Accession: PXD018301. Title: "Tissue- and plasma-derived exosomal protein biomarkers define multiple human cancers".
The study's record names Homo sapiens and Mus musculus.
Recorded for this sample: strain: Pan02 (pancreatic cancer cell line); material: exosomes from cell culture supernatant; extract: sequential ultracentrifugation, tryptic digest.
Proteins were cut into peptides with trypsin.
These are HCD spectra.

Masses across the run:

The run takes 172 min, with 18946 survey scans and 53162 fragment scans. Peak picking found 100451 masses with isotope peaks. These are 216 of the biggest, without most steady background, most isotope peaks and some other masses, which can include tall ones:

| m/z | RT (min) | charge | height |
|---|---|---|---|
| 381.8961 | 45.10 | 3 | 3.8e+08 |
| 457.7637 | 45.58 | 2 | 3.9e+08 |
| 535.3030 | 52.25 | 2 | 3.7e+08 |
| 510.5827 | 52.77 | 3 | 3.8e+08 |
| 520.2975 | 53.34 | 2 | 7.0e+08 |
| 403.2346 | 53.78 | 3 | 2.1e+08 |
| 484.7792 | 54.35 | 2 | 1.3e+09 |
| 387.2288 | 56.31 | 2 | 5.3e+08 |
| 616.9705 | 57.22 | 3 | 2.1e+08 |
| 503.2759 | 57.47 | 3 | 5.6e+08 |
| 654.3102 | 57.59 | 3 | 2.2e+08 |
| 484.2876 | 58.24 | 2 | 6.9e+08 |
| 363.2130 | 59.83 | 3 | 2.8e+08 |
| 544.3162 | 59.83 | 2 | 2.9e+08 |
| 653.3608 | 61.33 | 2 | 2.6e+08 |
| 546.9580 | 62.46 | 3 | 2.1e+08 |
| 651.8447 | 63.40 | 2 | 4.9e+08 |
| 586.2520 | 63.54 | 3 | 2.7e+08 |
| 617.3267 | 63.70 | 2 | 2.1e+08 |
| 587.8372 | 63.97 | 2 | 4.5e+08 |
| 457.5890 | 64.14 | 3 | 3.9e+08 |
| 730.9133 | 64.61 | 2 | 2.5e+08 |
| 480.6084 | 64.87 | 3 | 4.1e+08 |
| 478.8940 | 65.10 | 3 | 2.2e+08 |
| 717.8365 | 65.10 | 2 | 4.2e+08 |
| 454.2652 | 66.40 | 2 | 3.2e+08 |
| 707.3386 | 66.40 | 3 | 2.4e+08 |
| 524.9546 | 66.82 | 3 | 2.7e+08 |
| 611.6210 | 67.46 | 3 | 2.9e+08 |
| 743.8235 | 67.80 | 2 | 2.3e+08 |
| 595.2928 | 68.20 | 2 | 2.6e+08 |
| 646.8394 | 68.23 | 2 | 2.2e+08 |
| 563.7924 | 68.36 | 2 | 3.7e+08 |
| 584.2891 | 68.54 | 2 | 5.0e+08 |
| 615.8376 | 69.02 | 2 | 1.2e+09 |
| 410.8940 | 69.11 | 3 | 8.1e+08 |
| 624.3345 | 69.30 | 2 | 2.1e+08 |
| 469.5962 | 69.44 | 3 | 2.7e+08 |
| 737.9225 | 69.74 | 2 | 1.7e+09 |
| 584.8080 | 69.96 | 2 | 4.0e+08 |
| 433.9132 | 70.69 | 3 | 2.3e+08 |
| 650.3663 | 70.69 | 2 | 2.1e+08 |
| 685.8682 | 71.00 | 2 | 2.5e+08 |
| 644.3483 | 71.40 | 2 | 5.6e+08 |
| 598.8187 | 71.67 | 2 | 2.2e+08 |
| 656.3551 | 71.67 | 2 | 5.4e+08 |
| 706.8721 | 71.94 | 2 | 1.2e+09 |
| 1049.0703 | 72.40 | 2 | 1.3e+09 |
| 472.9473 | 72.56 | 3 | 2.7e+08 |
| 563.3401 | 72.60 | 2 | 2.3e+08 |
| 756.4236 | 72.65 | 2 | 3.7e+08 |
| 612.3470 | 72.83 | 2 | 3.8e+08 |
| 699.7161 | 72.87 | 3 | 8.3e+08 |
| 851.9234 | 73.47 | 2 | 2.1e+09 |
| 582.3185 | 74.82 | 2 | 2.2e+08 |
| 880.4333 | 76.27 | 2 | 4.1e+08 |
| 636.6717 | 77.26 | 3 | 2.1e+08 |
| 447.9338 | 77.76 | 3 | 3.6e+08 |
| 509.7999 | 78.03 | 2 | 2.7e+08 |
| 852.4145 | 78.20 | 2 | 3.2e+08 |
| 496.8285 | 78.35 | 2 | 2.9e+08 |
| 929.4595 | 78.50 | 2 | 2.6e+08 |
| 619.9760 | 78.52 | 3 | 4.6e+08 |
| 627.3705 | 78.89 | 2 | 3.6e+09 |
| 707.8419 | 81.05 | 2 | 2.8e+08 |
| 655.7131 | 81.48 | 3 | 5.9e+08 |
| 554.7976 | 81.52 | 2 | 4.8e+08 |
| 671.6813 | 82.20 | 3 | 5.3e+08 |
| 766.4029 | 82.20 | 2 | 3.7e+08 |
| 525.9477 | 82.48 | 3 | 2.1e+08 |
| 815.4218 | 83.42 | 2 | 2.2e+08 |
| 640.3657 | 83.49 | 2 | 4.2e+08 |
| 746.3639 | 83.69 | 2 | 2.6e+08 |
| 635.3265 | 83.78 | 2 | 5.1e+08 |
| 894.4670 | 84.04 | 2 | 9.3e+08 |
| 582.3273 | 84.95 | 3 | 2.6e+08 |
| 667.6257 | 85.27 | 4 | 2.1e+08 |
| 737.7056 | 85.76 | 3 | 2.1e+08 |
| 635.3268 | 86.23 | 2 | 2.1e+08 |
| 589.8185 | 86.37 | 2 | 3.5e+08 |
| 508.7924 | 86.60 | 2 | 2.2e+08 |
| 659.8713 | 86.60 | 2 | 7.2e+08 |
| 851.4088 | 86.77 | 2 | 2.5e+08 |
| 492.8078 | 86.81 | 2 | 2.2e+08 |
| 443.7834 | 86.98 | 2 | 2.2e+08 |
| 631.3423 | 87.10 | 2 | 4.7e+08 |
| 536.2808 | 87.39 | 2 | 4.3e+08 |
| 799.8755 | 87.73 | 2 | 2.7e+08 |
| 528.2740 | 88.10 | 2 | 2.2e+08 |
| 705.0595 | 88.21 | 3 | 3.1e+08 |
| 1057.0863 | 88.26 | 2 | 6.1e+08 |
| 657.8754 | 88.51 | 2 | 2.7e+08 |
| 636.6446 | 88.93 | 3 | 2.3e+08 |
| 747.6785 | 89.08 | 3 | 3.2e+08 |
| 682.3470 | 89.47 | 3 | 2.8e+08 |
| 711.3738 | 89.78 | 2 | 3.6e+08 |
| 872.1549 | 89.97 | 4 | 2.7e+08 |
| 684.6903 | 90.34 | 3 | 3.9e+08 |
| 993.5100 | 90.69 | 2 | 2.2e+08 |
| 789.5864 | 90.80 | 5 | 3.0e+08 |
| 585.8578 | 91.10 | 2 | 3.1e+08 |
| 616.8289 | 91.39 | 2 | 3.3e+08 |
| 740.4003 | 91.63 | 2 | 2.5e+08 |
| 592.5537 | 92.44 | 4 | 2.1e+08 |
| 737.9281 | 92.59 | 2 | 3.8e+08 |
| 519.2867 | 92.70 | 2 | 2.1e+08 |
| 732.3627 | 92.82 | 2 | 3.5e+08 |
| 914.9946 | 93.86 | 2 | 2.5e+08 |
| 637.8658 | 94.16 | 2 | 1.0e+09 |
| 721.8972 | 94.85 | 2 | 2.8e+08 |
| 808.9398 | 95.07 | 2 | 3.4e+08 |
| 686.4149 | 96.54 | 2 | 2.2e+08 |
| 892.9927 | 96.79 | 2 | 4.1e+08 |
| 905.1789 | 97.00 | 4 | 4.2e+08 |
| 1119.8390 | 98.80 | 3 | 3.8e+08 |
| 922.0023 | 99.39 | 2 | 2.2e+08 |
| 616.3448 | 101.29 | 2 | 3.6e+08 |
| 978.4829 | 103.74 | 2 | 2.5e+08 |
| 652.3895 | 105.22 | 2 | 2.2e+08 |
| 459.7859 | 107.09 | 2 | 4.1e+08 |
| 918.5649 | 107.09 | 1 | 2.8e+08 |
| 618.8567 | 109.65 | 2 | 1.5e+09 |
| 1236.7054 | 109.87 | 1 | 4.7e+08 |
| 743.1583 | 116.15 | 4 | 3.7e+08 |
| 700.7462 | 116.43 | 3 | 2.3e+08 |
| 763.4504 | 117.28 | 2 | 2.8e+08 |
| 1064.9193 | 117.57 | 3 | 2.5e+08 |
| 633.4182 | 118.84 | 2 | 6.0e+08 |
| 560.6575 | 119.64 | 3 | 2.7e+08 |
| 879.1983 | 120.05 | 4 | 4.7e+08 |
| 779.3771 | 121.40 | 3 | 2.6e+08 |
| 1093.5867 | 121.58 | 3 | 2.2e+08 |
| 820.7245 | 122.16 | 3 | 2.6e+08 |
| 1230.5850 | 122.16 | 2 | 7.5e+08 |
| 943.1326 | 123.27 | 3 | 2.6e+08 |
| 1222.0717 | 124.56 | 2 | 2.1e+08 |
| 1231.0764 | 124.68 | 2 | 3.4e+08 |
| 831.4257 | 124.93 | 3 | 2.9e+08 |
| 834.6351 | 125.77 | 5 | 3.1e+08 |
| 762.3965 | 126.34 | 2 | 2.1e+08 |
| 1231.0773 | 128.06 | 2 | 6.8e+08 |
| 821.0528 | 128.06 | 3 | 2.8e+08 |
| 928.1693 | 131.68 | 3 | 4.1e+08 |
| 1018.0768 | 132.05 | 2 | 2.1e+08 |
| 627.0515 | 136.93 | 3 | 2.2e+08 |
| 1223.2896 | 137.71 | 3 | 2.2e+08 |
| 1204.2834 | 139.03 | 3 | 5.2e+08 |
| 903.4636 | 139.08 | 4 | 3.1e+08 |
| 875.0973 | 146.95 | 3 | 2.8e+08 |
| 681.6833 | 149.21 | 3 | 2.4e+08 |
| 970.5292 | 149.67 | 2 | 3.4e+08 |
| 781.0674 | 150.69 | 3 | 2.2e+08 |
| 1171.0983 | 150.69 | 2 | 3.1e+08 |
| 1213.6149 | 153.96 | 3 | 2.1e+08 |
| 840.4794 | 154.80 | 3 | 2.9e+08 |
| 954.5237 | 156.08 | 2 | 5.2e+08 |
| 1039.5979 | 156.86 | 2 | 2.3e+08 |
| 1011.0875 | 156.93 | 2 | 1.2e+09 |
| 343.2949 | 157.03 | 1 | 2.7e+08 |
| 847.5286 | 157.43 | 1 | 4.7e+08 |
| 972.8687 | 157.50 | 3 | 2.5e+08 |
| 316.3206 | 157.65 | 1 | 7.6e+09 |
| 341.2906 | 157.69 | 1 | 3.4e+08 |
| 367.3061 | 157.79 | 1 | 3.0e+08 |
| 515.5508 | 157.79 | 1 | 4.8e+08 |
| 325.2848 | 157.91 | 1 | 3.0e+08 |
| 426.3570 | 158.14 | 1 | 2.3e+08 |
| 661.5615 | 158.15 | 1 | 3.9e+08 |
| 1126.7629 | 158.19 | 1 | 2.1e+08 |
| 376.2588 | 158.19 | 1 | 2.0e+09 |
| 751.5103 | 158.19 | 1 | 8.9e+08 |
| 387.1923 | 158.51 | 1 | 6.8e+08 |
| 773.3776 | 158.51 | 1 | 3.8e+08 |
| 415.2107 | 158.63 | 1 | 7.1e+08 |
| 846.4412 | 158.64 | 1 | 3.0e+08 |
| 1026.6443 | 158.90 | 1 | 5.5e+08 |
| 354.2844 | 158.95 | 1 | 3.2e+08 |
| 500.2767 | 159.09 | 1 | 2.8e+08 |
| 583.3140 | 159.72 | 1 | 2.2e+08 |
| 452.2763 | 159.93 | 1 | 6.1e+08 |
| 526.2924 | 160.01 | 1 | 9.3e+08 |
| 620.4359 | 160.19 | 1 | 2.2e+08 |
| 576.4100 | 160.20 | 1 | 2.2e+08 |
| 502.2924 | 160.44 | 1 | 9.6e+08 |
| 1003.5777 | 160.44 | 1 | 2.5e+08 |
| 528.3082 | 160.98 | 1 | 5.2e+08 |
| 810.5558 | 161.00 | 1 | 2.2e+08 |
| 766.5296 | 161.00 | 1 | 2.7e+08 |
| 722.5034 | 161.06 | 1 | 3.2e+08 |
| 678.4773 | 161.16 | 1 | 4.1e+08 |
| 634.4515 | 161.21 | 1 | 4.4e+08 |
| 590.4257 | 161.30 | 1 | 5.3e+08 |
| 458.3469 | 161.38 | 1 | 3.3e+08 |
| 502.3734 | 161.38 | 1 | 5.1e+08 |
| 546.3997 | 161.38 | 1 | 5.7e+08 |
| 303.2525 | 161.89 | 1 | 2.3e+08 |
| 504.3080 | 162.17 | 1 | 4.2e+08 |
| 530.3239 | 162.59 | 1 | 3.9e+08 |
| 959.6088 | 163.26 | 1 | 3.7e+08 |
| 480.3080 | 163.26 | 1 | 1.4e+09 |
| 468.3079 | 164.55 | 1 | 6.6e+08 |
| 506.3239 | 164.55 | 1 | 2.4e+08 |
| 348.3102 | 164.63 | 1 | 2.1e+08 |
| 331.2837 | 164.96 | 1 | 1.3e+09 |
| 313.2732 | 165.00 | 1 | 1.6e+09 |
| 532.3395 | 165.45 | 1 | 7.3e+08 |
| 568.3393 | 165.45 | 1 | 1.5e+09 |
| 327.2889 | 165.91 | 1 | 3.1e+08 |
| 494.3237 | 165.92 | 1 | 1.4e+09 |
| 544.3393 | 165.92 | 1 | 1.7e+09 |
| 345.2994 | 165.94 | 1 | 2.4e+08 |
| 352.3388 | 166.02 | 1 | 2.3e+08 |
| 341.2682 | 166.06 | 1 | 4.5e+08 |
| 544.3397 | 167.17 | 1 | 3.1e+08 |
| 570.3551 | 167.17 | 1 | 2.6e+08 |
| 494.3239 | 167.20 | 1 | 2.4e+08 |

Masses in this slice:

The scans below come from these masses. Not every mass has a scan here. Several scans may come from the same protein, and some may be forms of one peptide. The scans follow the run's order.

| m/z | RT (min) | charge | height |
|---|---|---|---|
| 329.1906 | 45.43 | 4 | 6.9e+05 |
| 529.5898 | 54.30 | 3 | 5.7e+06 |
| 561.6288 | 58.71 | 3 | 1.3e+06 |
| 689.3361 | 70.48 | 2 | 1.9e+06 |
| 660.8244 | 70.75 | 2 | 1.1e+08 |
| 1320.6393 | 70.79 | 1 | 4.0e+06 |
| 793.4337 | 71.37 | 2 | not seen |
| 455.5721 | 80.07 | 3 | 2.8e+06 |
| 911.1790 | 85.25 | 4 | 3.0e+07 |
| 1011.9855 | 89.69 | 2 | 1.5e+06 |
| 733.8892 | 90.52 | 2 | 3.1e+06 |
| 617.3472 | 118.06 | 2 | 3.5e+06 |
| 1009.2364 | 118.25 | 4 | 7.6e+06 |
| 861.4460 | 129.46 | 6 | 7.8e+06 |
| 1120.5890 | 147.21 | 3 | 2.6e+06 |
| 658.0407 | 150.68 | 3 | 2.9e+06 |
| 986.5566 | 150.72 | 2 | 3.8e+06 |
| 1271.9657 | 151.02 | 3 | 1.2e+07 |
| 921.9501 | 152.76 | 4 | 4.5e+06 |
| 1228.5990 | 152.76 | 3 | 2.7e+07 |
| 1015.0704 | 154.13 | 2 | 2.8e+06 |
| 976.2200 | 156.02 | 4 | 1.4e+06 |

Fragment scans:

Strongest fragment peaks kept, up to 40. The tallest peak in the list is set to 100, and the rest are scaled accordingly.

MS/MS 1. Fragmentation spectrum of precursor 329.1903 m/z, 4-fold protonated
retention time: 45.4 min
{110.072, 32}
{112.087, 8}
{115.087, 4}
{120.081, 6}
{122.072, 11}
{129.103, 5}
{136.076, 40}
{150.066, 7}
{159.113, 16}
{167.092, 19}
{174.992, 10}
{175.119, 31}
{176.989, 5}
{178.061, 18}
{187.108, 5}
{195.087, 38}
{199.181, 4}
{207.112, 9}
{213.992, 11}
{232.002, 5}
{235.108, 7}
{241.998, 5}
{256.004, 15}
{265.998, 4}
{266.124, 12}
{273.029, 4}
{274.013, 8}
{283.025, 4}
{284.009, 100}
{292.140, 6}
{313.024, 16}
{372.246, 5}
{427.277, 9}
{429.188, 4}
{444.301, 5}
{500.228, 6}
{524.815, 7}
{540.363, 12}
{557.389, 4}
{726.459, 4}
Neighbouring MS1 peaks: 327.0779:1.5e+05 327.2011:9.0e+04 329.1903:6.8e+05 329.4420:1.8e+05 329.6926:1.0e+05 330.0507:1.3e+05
Assigned peaks:
* 175.119 = y1+
* 444.301 = y3+
* 557.389 = y4+
* 372.246 = y6++
* 524.815 = y9++
* 266.124 = b3+
* 429.188 = b4+
* 500.228 = b5+
* 427.277 = y3-NH3+
* 540.363 = y4-NH3+
* 726.459 = y6-NH3+
* 110.072 = imm H
* 112.087 = imm R-NH3
* 136.076 = imm Y
Potential peptides:
1. AGHYAASVIIRR (confidence 99%)

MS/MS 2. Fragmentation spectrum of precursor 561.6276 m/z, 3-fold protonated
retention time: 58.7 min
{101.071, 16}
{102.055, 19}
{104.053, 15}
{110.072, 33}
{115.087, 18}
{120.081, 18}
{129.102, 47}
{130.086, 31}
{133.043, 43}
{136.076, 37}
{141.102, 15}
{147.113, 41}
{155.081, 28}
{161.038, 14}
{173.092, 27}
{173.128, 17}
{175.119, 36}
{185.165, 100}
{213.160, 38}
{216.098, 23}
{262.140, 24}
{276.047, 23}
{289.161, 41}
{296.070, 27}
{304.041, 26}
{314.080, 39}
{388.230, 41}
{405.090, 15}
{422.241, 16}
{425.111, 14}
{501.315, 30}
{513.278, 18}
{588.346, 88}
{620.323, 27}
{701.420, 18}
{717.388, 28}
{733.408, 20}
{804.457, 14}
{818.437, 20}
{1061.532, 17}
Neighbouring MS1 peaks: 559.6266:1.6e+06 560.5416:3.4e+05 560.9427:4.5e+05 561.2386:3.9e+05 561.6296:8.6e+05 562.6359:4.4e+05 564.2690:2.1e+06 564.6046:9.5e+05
Assigned peaks:
* 147.113 = y1+
* 262.140 = y2+
* 620.323 = y6+
* 733.408 = y7+
* 129.102 = y1-H2O+
* 130.086 = y1-NH3+
* 102.055 = a1+
* 173.092 = a2+
* 101.071 = imm Q
* 110.072 = imm H
Potential peptides:
1. EAATQAHQILGSTIDK (confidence 90%)

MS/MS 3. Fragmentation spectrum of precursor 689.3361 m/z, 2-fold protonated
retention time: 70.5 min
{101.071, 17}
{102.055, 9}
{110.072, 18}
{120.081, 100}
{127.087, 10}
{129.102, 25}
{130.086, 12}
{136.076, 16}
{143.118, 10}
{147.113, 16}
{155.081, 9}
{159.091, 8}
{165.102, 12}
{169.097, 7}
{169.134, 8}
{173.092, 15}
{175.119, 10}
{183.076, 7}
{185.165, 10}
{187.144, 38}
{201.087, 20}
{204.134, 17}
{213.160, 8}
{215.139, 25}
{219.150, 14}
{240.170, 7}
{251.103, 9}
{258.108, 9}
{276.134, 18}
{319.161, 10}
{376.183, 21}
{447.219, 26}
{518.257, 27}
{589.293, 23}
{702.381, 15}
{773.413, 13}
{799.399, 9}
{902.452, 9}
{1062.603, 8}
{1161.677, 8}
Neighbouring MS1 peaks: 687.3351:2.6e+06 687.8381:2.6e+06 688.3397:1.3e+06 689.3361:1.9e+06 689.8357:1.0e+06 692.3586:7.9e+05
Assigned peaks:
* 147.113 = y1+
* 319.161 = y2+
* 376.183 = y3+
* 447.219 = y4+
* 518.257 = y5+
* 589.293 = y6+
* 702.381 = y7+
* 773.413 = y8+
* 902.452 = y9+
* 201.087 = b2+
* 129.102 = y1-H2O+
* 130.086 = y1-NH3+
* 183.076 = b2-H2O+
* 102.055 = a1+
* 173.092 = a2+
* 258.108 = int. QE
* 276.134 = int. FQ
* 101.071 = imm Q
* 120.081 = imm F
Potential peptides:
1. EAFQEALAAAGD(+57.02)K (confidence 75%)

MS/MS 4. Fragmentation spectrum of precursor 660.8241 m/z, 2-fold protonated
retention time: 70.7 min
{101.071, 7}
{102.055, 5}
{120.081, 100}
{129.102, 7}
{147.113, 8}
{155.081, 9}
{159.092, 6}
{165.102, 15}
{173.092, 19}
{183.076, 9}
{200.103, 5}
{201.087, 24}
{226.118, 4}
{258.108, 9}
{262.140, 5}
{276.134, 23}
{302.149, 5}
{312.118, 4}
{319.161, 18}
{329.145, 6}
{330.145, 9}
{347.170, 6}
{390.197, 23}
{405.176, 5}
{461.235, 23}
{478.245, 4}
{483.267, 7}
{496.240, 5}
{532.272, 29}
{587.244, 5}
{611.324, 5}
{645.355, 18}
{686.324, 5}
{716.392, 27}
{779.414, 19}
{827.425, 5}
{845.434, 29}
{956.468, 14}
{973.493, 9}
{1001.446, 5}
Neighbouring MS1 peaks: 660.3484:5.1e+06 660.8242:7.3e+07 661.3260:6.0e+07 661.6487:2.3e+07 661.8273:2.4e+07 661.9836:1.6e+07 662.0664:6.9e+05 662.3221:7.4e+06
Assigned peaks:
* 147.113 = y1+
* 262.140 = y2+
* 319.161 = y3+
* 390.197 = y4+
* 461.235 = y5+
* 532.272 = y6+
* 645.355 = y7+
* 716.392 = y8+
* 845.434 = y9+
* 973.493 = y10+
* 201.087 = b2+
* 129.102 = y1-H2O+
* 827.425 = y9-H2O+
* 956.468 = y10-NH3+
* 478.245 = y10-H2O++
* 183.076 = b2-H2O+
* 330.145 = b3-H2O+
* 587.244 = b5-H2O+
* 102.055 = a1+
* 173.092 = a2+
* 200.103 = int. AAG
* 258.108 = int. QE
* 276.134 = int. FQ
* 329.145 = int. QEA
* 347.170 = int. AFQ
* 405.176 = int. FQE
* 101.071 = imm Q
* 120.081 = imm F
Potential peptides:
1. EAFQEALAAAGDK (confidence 99%)
Likely interfering peptide: HAAYSVGWEMAPAGAPGPGR (3+), giving y5+ 483.267, y7+ 611.324, b7+ 686.324, y9+ 779.414, b9+ 1001.446

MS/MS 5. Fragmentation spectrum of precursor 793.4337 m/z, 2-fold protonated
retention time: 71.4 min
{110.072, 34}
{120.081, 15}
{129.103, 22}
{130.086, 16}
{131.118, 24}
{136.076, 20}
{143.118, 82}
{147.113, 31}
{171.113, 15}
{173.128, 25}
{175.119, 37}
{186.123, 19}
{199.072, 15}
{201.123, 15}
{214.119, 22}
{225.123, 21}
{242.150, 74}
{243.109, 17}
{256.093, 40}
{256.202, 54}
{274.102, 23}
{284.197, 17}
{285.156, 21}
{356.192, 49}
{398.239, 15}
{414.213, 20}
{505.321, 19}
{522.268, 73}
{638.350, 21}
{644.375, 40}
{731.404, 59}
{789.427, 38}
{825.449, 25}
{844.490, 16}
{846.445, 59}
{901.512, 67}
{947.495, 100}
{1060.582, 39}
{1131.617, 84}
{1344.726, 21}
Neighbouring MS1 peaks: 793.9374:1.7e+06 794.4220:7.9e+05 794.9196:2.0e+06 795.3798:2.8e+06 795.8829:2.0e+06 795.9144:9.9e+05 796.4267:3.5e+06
Assigned peaks:
* 175.119 = y1+
* 522.268 = y4+
* 789.427 = y7+
* 846.445 = y8+
* 947.495 = y9+
* 1060.582 = y10+
* 1131.617 = y11+
* 1344.726 = y13+
* 242.150 = b2+
* 356.192 = b3+
* 225.123 = b2-NH3+
* 143.118 = int. VA-CO
* 171.113 = int. VA
* 186.123 = int. NV-CO
* 214.119 = int. NV
* 243.109 = int. QN
* 284.197 = int. VAI
* 285.156 = int. NVA
* 398.239 = int. NVAI
* 136.076 = imm Y
Potential peptides:
1. LQNVAITGPAVPYSR (confidence 90%)

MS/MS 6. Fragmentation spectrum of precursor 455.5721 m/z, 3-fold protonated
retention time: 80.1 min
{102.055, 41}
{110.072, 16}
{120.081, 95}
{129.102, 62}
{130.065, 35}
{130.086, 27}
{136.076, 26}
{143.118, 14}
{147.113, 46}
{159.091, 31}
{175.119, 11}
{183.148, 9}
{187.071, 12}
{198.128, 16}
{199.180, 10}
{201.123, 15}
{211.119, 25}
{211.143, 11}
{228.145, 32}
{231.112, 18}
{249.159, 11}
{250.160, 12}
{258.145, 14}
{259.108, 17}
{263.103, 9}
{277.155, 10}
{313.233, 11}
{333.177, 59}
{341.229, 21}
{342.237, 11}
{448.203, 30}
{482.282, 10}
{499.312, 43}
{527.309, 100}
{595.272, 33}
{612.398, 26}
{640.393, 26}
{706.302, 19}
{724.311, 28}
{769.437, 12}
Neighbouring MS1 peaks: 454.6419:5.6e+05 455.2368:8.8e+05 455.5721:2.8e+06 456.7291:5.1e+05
Assigned peaks:
* 147.113 = y1+
* 333.177 = y3+
* 448.203 = y4+
* 595.272 = y5+
* 724.311 = y6+
* 228.145 = b2+
* 341.229 = b3+
* 527.309 = b4+
* 640.393 = b5+
* 769.437 = b6+
* 129.102 = y1-H2O+
* 130.086 = y1-NH3+
* 258.145 = y2-H2O+
* 706.302 = y6-H2O+
* 211.119 = b2-NH3+
* 313.233 = a3+
* 499.312 = a4+
* 612.398 = a5+
* 187.071 = int. GE
* 263.103 = int. FD
* 102.055 = imm E
* 120.081 = imm F
* 159.091 = imm W
Potential peptides:
1. ARLWIEFDGEK as its M+1 isotope (confidence 99%)

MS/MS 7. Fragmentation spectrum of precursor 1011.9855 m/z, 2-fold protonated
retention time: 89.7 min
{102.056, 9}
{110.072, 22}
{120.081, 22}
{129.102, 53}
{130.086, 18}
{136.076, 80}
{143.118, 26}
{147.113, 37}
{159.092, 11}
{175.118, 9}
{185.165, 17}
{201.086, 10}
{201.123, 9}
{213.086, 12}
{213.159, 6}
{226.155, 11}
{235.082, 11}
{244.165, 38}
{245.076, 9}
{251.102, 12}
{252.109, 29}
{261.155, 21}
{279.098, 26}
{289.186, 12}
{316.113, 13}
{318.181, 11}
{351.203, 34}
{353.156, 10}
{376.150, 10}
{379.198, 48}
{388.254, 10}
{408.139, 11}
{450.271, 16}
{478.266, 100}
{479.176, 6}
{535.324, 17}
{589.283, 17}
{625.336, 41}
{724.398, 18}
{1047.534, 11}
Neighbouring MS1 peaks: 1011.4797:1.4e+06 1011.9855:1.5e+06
Assigned peaks:
* 147.113 = y1+
* 261.155 = y2+
* 279.098 = b2+
* 408.139 = b3+
* 479.176 = b4+
* 129.102 = y1-H2O+
* 130.086 = y1-NH3+
* 251.102 = a2+
* 316.113 = int. DEA
* 102.056 = imm E
* 120.081 = imm F
* 136.076 = imm Y
Potential peptides:
1. YDEAASYIQSKFEDLNK as its M+2 isotope (confidence 65%)

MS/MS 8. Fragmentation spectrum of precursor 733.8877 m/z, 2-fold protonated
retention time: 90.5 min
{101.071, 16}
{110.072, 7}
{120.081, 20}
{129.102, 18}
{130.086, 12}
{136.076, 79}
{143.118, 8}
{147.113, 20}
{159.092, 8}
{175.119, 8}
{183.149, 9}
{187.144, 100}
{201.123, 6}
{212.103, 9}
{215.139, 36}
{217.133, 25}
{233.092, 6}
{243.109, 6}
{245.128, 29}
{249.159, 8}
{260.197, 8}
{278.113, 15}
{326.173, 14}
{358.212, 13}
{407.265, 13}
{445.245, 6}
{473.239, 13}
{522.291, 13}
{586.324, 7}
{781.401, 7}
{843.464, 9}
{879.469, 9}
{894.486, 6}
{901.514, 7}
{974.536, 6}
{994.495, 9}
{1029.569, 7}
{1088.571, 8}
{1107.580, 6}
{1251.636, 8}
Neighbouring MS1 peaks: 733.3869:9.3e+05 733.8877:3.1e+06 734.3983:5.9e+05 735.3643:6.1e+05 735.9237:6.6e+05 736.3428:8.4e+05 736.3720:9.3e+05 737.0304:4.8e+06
Assigned peaks:
* 147.113 = y1+
* 260.197 = y2+
* 407.265 = y3+
* 522.291 = y4+
* 974.536 = y8+
* 1088.571 = y9+
* 1251.636 = y10+
* 215.139 = b2+
* 129.102 = y1-H2O+
* 130.086 = y1-NH3+
* 843.464 = y7-NH3+
* 187.144 = a2+
* 243.109 = int. NQ
* 278.113 = int. YN
* 326.173 = int. PID
* 473.239 = int. PIDF
* 586.324 = int. PIDFL
* 101.071 = imm Q
* 120.081 = imm F
* 136.076 = imm Y
Potential peptides:
1. TLYNNQPIDFLK as its M+1 isotope (confidence 90%)

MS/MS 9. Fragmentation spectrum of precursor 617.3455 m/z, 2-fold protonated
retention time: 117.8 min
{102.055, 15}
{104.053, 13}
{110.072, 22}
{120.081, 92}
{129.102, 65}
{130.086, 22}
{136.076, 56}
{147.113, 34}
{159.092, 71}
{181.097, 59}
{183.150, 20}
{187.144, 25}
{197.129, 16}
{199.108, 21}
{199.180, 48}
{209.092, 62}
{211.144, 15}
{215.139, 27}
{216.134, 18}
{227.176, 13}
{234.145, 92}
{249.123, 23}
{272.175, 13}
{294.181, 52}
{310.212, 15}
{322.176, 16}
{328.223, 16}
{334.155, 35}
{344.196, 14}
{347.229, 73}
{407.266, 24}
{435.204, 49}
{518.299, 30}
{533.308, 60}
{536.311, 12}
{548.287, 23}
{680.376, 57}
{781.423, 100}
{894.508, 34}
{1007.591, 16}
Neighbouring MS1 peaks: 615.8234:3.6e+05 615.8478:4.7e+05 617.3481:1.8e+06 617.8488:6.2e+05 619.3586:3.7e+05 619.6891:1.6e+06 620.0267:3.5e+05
Assigned peaks:
* 147.113 = y1+
* 234.145 = y2+
* 347.229 = y3+
* 533.308 = y4+
* 680.376 = y5+
* 781.423 = y6+
* 894.508 = y7+
* 1007.591 = y8+
* 129.102 = y1-H2O+
* 130.086 = y1-NH3+
* 216.134 = y2-H2O+
* 209.092 = b2-H2O+
* 322.176 = b3-H2O+
* 536.311 = b5-H2O+
* 102.055 = a1+
* 199.108 = a2+
* 183.150 = int. PL-CO
* 187.144 = int. LT-CO
* 197.129 = int. LT-H2O
* 199.180 = int. LL-CO
* 211.144 = int. PL
* 215.139 = int. LT
* 227.176 = int. LL
* 249.123 = int. TF
* 310.212 = int. LLT-H2O
* 328.223 = int. LLT
* 334.155 = int. FW
* 435.204 = int. TFW
* 548.287 = int. LTFW
* 120.081 = imm F
* 159.092 = imm W
Potential peptides:
1. EPLLTFWLSK (confidence 99%)

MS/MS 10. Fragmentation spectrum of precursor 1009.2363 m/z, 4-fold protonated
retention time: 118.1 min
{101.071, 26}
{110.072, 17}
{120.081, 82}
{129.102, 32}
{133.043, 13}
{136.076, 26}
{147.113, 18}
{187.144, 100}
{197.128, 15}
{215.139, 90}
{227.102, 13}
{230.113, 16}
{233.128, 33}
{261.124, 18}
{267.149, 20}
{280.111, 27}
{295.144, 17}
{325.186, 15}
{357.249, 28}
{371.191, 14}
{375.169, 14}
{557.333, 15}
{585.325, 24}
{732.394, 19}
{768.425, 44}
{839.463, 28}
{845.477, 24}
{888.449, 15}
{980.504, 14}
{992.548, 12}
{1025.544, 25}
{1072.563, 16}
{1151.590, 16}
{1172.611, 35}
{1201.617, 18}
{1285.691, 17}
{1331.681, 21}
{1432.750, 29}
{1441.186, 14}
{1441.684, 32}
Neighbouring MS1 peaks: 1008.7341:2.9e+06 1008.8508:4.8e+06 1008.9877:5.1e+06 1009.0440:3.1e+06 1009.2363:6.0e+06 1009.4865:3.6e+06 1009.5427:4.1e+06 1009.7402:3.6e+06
Assigned peaks:
* 147.113 = y1+
* 980.504 = y8+
* 1441.186 = y25++
* 215.139 = b2+
* 129.102 = y1-H2O+
* 197.128 = b2-H2O+
* 325.186 = b3-H2O+
* 187.144 = a2+
* 230.113 = int. TGA
* 375.169 = int. TIC(+57.02)
* 101.071 = imm Q
* 120.081 = imm F
* 133.043 = imm C(cam)
* 136.076 = imm Y
* 1441.684 = y25++ isotope
Potential peptides:
1. ITQSSLTIC(+57.02)FPEYTGANKYDEAASYIQSKFEDLNK as its M+2 isotope (confidence 55%)

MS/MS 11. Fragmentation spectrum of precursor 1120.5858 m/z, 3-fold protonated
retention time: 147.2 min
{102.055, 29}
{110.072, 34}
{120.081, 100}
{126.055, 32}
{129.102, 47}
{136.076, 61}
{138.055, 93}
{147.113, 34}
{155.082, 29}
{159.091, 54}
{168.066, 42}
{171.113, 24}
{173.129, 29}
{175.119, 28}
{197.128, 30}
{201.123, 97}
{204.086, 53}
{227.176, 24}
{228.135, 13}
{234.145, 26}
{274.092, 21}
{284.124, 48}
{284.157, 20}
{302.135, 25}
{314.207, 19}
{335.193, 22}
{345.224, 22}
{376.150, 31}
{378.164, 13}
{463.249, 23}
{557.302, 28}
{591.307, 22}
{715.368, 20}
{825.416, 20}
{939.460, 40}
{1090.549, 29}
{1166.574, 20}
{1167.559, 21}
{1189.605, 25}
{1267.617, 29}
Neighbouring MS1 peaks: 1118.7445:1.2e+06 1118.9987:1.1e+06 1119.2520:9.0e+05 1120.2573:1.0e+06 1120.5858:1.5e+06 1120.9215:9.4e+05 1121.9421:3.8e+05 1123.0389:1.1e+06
Assigned peaks:
* 147.113 = y1+
* 234.145 = y2+
* 335.193 = y3+
* 463.249 = y4+
* 591.307 = y5+
* 825.416 = y7+
* 939.460 = y8+
* 1166.574 = y10+
* 1267.617 = y11+
* 201.123 = b2+
* 314.207 = b3+
* 129.102 = y1-H2O+
* 159.091 = y3-H2O++
* 173.129 = a2+
* 171.113 = int. VA
* 227.176 = int. LI
* 228.135 = int. NL
* 378.164 = int. VYD
* 120.081 = imm F
* 136.076 = imm Y
Potential peptides:
1. SLIPSYIRDSTVAVVVYDITNLNSFQQTSK as its M+1 isotope (confidence 85%)

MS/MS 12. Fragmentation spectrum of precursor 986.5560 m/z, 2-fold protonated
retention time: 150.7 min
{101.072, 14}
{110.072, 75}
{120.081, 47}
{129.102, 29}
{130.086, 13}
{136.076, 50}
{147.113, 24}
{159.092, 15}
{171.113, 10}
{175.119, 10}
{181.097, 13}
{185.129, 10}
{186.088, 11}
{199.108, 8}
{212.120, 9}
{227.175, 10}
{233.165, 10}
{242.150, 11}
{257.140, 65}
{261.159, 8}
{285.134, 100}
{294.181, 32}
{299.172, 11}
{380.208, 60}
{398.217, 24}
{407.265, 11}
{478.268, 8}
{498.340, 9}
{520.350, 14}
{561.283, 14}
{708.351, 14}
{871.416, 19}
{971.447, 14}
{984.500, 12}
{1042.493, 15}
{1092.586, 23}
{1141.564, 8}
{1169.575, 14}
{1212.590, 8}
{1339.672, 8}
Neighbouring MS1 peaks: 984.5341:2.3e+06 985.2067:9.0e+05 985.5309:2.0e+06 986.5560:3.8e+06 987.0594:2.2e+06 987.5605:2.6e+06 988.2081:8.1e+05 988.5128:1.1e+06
Assigned peaks:
* 147.113 = y1+
* 294.181 = y2+
* 407.265 = y3+
* 520.350 = y4+
* 285.134 = b2+
* 398.217 = b3+
* 561.283 = b4+
* 708.351 = b5+
* 871.416 = b6+
* 984.500 = b7+
* 1169.575 = b9+
* 1339.672 = b11+
* 129.102 = y1-H2O+
* 130.086 = y1-NH3+
* 380.208 = b3-H2O+
* 257.140 = a2+
* 171.113 = int. LG
* 185.129 = int. AI
* 186.088 = int. GQ
* 227.175 = int. IL
* 233.165 = int. FI-CO
* 261.159 = int. FI
* 299.172 = int. LGQ
* 101.072 = imm Q
* 110.072 = imm H
* 120.081 = imm F
* 136.076 = imm Y
Potential peptides:
1. HFIYFYLGQVAILLFK (confidence 99%)

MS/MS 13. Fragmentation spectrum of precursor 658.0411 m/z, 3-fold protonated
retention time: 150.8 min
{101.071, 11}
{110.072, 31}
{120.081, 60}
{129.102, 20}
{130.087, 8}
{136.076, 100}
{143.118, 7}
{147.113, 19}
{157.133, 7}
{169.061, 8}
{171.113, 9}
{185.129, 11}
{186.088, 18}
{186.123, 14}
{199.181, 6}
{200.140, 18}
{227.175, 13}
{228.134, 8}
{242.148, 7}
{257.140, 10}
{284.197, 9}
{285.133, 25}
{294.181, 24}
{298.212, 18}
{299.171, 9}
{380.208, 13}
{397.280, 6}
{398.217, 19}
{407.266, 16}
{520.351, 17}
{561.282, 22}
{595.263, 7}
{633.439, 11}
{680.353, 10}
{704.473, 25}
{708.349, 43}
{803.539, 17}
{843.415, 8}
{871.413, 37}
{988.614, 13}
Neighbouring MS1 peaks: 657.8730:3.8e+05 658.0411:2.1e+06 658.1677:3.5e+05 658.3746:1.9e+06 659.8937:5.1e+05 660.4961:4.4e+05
The same neutral mass as scan 12, in a different charge state and at about the same time. Shared peaks include scan 12's b3+, b4+, b5+, b6+, y1+, y2+, y3+ and y4+.
Assigned peaks:
* 147.113 = y1+
* 294.181 = y2+
* 407.266 = y3+
* 520.351 = y4+
* 633.439 = y5+
* 704.473 = y6+
* 803.539 = y7+
* 988.614 = y9+
* 285.133 = b2+
* 398.217 = b3+
* 561.282 = b4+
* 708.349 = b5+
* 871.413 = b6+
* 129.102 = y1-H2O+
* 130.087 = y1-NH3+
* 380.208 = b3-H2O+
* 257.140 = a2+
* 680.353 = a5+
* 843.415 = a6+
* 143.118 = int. LG-CO
* 157.133 = int. AI-CO
* 171.113 = int. LG
* 185.129 = int. AI
* 186.088 = int. GQ
* 199.181 = int. IL-CO
* 200.140 = int. QV-CO
* 227.175 = int. IL
* 228.134 = int. QV
* 284.197 = int. VAI
* 298.212 = int. AIL
* 299.171 = int. LGQ
* 397.280 = int. VAIL
* 101.071 = imm Q
* 110.072 = imm H
* 120.081 = imm F
* 136.076 = imm Y
Potential peptides:
1. HFIYFYLGQVAILLFK (confidence 99%)

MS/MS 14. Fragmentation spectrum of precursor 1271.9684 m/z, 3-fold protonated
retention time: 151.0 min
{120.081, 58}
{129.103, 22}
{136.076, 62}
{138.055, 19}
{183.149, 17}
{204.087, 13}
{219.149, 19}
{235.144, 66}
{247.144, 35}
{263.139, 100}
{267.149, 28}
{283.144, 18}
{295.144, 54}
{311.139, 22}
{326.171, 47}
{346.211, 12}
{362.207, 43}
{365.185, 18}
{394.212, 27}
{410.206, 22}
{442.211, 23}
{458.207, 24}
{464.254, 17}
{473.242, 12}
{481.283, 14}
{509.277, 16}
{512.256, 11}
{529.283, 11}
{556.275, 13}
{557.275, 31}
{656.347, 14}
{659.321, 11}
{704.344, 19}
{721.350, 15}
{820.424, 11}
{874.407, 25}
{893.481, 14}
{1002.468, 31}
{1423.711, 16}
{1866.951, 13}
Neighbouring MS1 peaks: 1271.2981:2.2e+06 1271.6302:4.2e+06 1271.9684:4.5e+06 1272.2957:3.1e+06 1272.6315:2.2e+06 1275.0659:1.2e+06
Assigned peaks:
* 893.481 = y7+
* 1866.951 = y16+
* 1423.711 = y24++
* 263.139 = b2+
* 362.207 = b3+
* 509.277 = b4+
* 656.347 = b5+
* 129.103 = y1-H2O+
* 235.144 = a2+
* 481.283 = a4+
* 326.171 = int. PLD
* 346.211 = int. VVF
* 394.212 = int. VFF
* 442.211 = int. FFF
* 458.207 = int. FFY
* 473.242 = int. PLDF
* 721.350 = int. PLDFTF
* 120.081 = imm F
* 136.076 = imm Y
Potential peptides:
1. YVVFFFYPLDFTFVC(+57.02)PTEIIAFSDRADEFKK as its M+2 isotope (confidence 60%)

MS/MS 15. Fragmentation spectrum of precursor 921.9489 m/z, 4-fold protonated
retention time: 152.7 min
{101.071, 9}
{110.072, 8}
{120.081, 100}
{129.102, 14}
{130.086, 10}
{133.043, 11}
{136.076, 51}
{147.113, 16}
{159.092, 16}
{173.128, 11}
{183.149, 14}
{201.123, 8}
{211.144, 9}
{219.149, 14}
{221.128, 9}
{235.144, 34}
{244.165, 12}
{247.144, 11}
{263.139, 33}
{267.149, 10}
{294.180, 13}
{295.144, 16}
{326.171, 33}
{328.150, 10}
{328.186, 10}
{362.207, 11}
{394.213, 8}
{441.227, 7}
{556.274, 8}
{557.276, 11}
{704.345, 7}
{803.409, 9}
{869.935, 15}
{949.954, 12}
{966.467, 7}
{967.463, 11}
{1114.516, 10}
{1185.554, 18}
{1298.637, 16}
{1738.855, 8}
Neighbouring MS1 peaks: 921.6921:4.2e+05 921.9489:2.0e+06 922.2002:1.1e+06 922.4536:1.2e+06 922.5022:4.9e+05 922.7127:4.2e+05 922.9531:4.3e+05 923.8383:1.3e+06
Assigned peaks:
* 147.113 = y1+
* 294.180 = y2+
* 1114.516 = y9+
* 1185.554 = y10+
* 1298.637 = y11+
* 1738.855 = y15+
* 869.935 = y15++
* 949.954 = y16++
* 263.139 = b2+
* 362.207 = b3+
* 803.409 = b6+
* 966.467 = b7+
* 129.102 = y1-H2O+
* 130.086 = y1-NH3+
* 235.144 = a2+
* 183.149 = int. PL-CO
* 211.144 = int. PL
* 219.149 = int. VF-CO
* 247.144 = int. VF
* 267.149 = int. FF-CO
* 295.144 = int. FF
* 326.171 = int. PLD
* 328.150 = int. PTE
* 394.213 = int. VFF
* 120.081 = imm F
* 133.043 = imm C(cam)
* 136.076 = imm Y
* 967.463 = b7+ isotope
Potential peptides:
1. YVVFFFYPLDFTFVC(+57.02)PTEIIAFSDRADEFK as its M+1 isotope (confidence 90%)

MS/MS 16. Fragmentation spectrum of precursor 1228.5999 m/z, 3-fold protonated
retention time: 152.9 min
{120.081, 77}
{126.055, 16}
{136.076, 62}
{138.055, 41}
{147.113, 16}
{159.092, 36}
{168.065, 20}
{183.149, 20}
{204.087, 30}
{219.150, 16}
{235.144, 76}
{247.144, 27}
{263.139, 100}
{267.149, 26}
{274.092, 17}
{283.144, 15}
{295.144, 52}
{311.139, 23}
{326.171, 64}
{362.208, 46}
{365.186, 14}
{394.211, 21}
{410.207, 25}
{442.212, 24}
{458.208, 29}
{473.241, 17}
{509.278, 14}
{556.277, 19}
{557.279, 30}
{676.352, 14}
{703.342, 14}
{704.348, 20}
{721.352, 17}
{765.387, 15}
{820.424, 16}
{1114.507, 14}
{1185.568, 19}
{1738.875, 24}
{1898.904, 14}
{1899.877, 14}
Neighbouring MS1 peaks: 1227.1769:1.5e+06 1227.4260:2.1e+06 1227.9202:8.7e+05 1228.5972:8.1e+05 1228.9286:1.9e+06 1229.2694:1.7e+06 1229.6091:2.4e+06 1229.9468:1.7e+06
Assigned peaks:
* 147.113 = y1+
* 765.387 = y6+
* 1114.507 = y9+
* 1185.568 = y10+
* 1738.875 = y15+
* 1898.904 = y16+
* 263.139 = b2+
* 362.208 = b3+
* 509.278 = b4+
* 235.144 = a2+
* 219.150 = int. VF-CO
* 247.144 = int. VF
* 267.149 = int. FF-CO
* 283.144 = int. FY-CO
* 295.144 = int. FF
* 311.139 = int. FY
* 326.171 = int. PLD
* 394.211 = int. VFF
* 442.212 = int. FFF
* 458.208 = int. FFY
* 473.241 = int. PLDF
* 721.352 = int. PLDFTF
* 120.081 = imm F
* 136.076 = imm Y
Potential peptides:
1. YVVFFFYPLDFTFVC(+57.02)PTEIIAFSDRADEFK (confidence 90%)

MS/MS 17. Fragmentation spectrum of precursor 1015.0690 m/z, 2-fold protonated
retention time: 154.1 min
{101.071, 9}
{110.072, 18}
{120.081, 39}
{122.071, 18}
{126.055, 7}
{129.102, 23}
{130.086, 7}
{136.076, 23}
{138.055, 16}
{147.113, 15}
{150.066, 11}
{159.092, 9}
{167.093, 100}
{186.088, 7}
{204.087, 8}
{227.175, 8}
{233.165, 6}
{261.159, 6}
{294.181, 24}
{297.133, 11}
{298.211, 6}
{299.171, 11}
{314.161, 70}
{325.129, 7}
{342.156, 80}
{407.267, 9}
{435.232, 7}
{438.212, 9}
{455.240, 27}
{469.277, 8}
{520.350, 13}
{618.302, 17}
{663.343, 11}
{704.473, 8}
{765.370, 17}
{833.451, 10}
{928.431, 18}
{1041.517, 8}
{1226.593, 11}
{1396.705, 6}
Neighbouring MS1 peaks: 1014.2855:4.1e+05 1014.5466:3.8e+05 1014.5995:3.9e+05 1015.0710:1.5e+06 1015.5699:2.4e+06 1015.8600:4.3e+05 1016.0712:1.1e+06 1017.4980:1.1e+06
Against scan 13, the neutral mass is about 57.02 Da heavier. Recurring here: scan 13's y1+, y2+, y3+, y4+ and y6+. Moved by the same mass: that scan's b2+ to 342.156, b3+ to 455.240, b4+ to 618.302, b5+ to 765.370, b6+ to 928.431.
Assigned peaks:
* 147.113 = y1+
* 294.181 = y2+
* 407.267 = y3+
* 520.350 = y4+
* 704.473 = y6+
* 342.156 = b2+
* 455.240 = b3+
* 618.302 = b4+
* 765.370 = b5+
* 928.431 = b6+
* 1041.517 = b7+
* 1226.593 = b9+
* 663.343 = b10++
* 1396.705 = b11+
* 129.102 = y1-H2O+
* 130.086 = y1-NH3+
* 167.093 = a1+
* 314.161 = a2+
* 186.088 = int. GQ
* 227.175 = int. IL
* 233.165 = int. FI-CO
* 261.159 = int. FI
* 298.211 = int. AIL
* 299.171 = int. LGQ
* 101.071 = imm Q
* 110.072 = imm H
* 120.081 = imm F
* 136.076 = imm Y
Potential peptides:
1. H(+57.02)FIYFYLGQVAILLFK (confidence 60%)
2. (+57.02)-HFIYFYLGQVAILLFK (confidence 10%)
The fragments leave the site open.

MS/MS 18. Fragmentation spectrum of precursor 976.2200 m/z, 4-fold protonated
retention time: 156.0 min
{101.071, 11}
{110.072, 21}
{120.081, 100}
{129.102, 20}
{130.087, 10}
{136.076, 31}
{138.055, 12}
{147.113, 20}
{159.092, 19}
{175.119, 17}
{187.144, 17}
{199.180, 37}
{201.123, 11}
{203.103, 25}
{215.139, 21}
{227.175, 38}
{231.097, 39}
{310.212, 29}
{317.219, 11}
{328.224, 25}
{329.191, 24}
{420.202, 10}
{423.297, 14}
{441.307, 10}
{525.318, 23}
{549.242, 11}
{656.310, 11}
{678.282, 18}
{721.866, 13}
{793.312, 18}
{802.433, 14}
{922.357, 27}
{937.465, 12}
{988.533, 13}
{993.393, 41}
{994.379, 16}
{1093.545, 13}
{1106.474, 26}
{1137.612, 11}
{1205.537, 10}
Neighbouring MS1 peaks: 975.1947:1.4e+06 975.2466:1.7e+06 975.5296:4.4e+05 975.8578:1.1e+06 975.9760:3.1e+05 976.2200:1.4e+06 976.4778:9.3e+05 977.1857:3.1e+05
Assigned peaks:
* 175.119 = y1+
* 420.202 = y3+
* 549.242 = y4+
* 678.282 = y5+
* 793.312 = y6+
* 922.357 = y7+
* 993.393 = y8+
* 1106.474 = y9+
* 1205.537 = y10+
* 721.866 = b12++
* 656.310 = b11-H2O++
* 199.180 = int. II-CO
* 201.123 = int. VT
* 227.175 = int. II
* 110.072 = imm H
* 120.081 = imm F
* 136.076 = imm Y
* 159.092 = imm W
Potential peptides:
1. KWIHC(+57.02)FEGVTAIIFC(+57.02)VALSAYDLVLAEDEEMNR as its M+2 isotope (confidence 90%)

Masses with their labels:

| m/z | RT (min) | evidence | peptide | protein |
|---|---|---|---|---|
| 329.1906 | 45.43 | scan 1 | AGHYAASVIIRR | Adk |
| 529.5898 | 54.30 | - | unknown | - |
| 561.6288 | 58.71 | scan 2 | EAATQAHQILGSTIDK | Qars1 |
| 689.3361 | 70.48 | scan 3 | EAFQEALAAAGD(+57.02)K (uncertain) | Txn, if the peptide is right |
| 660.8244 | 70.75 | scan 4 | EAFQEALAAAGDK | Txn |
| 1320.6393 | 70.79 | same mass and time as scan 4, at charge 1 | EAFQEALAAAGDK | Txn |
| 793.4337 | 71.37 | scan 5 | LQNVAITGPAVPYSR | Nedd4 |
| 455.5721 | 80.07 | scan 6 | ARLWIEFDGEK as its M+1 isotope | Nedd4 |
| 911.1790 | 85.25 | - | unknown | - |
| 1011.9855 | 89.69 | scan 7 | YDEAASYIQSKFEDLNK as its M+2 isotope (uncertain) | Gnai2, if the peptide is right |
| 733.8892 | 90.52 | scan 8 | TLYNNQPIDFLK as its M+1 isotope | - |
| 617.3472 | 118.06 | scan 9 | EPLLTFWLSK | Racgap1 |
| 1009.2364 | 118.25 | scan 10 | ITQSSLTIC(+57.02)FPEYTGANKYDEAASYIQSKFEDLNK as its M+2 isotope (uncertain) | Gnai2, if the peptide is right |
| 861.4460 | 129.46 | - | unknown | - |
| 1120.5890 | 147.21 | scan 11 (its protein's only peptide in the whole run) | SLIPSYIRDSTVAVVVYDITNLNSFQQTSK as its M+1 isotope | Rab6b (rests on one peptide) |
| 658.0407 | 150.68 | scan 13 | HFIYFYLGQVAILLFK | Dynll1 (or a close relative) |
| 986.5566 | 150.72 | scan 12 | HFIYFYLGQVAILLFK | Dynll1 (or a close relative) |
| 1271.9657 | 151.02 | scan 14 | YVVFFFYPLDFTFVC(+57.02)PTEIIAFSDRADEFKK as its M+2 isotope (uncertain) | Prdx1, if the peptide is right |
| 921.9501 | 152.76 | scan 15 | YVVFFFYPLDFTFVC(+57.02)PTEIIAFSDRADEFK as its M+1 isotope | Prdx1 |
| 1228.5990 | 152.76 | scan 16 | YVVFFFYPLDFTFVC(+57.02)PTEIIAFSDRADEFK | Prdx1 |
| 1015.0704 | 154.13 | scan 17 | H(+57.02)FIYFYLGQVAILLFK (uncertain) | Dynll1 (or a close relative), if the peptide is right |
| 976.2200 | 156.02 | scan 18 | KWIHC(+57.02)FEGVTAIIFC(+57.02)VALSAYDLVLAEDEEMNR as its M+2 isotope | Gnai2 |

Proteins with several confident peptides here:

- Scans 5 and 6: 2 peptides of E3 ubiquitin-protein ligase NEDD4 (Nedd4, P46935). These scans cover residues 493-507 and 558-568 of its 887 residues.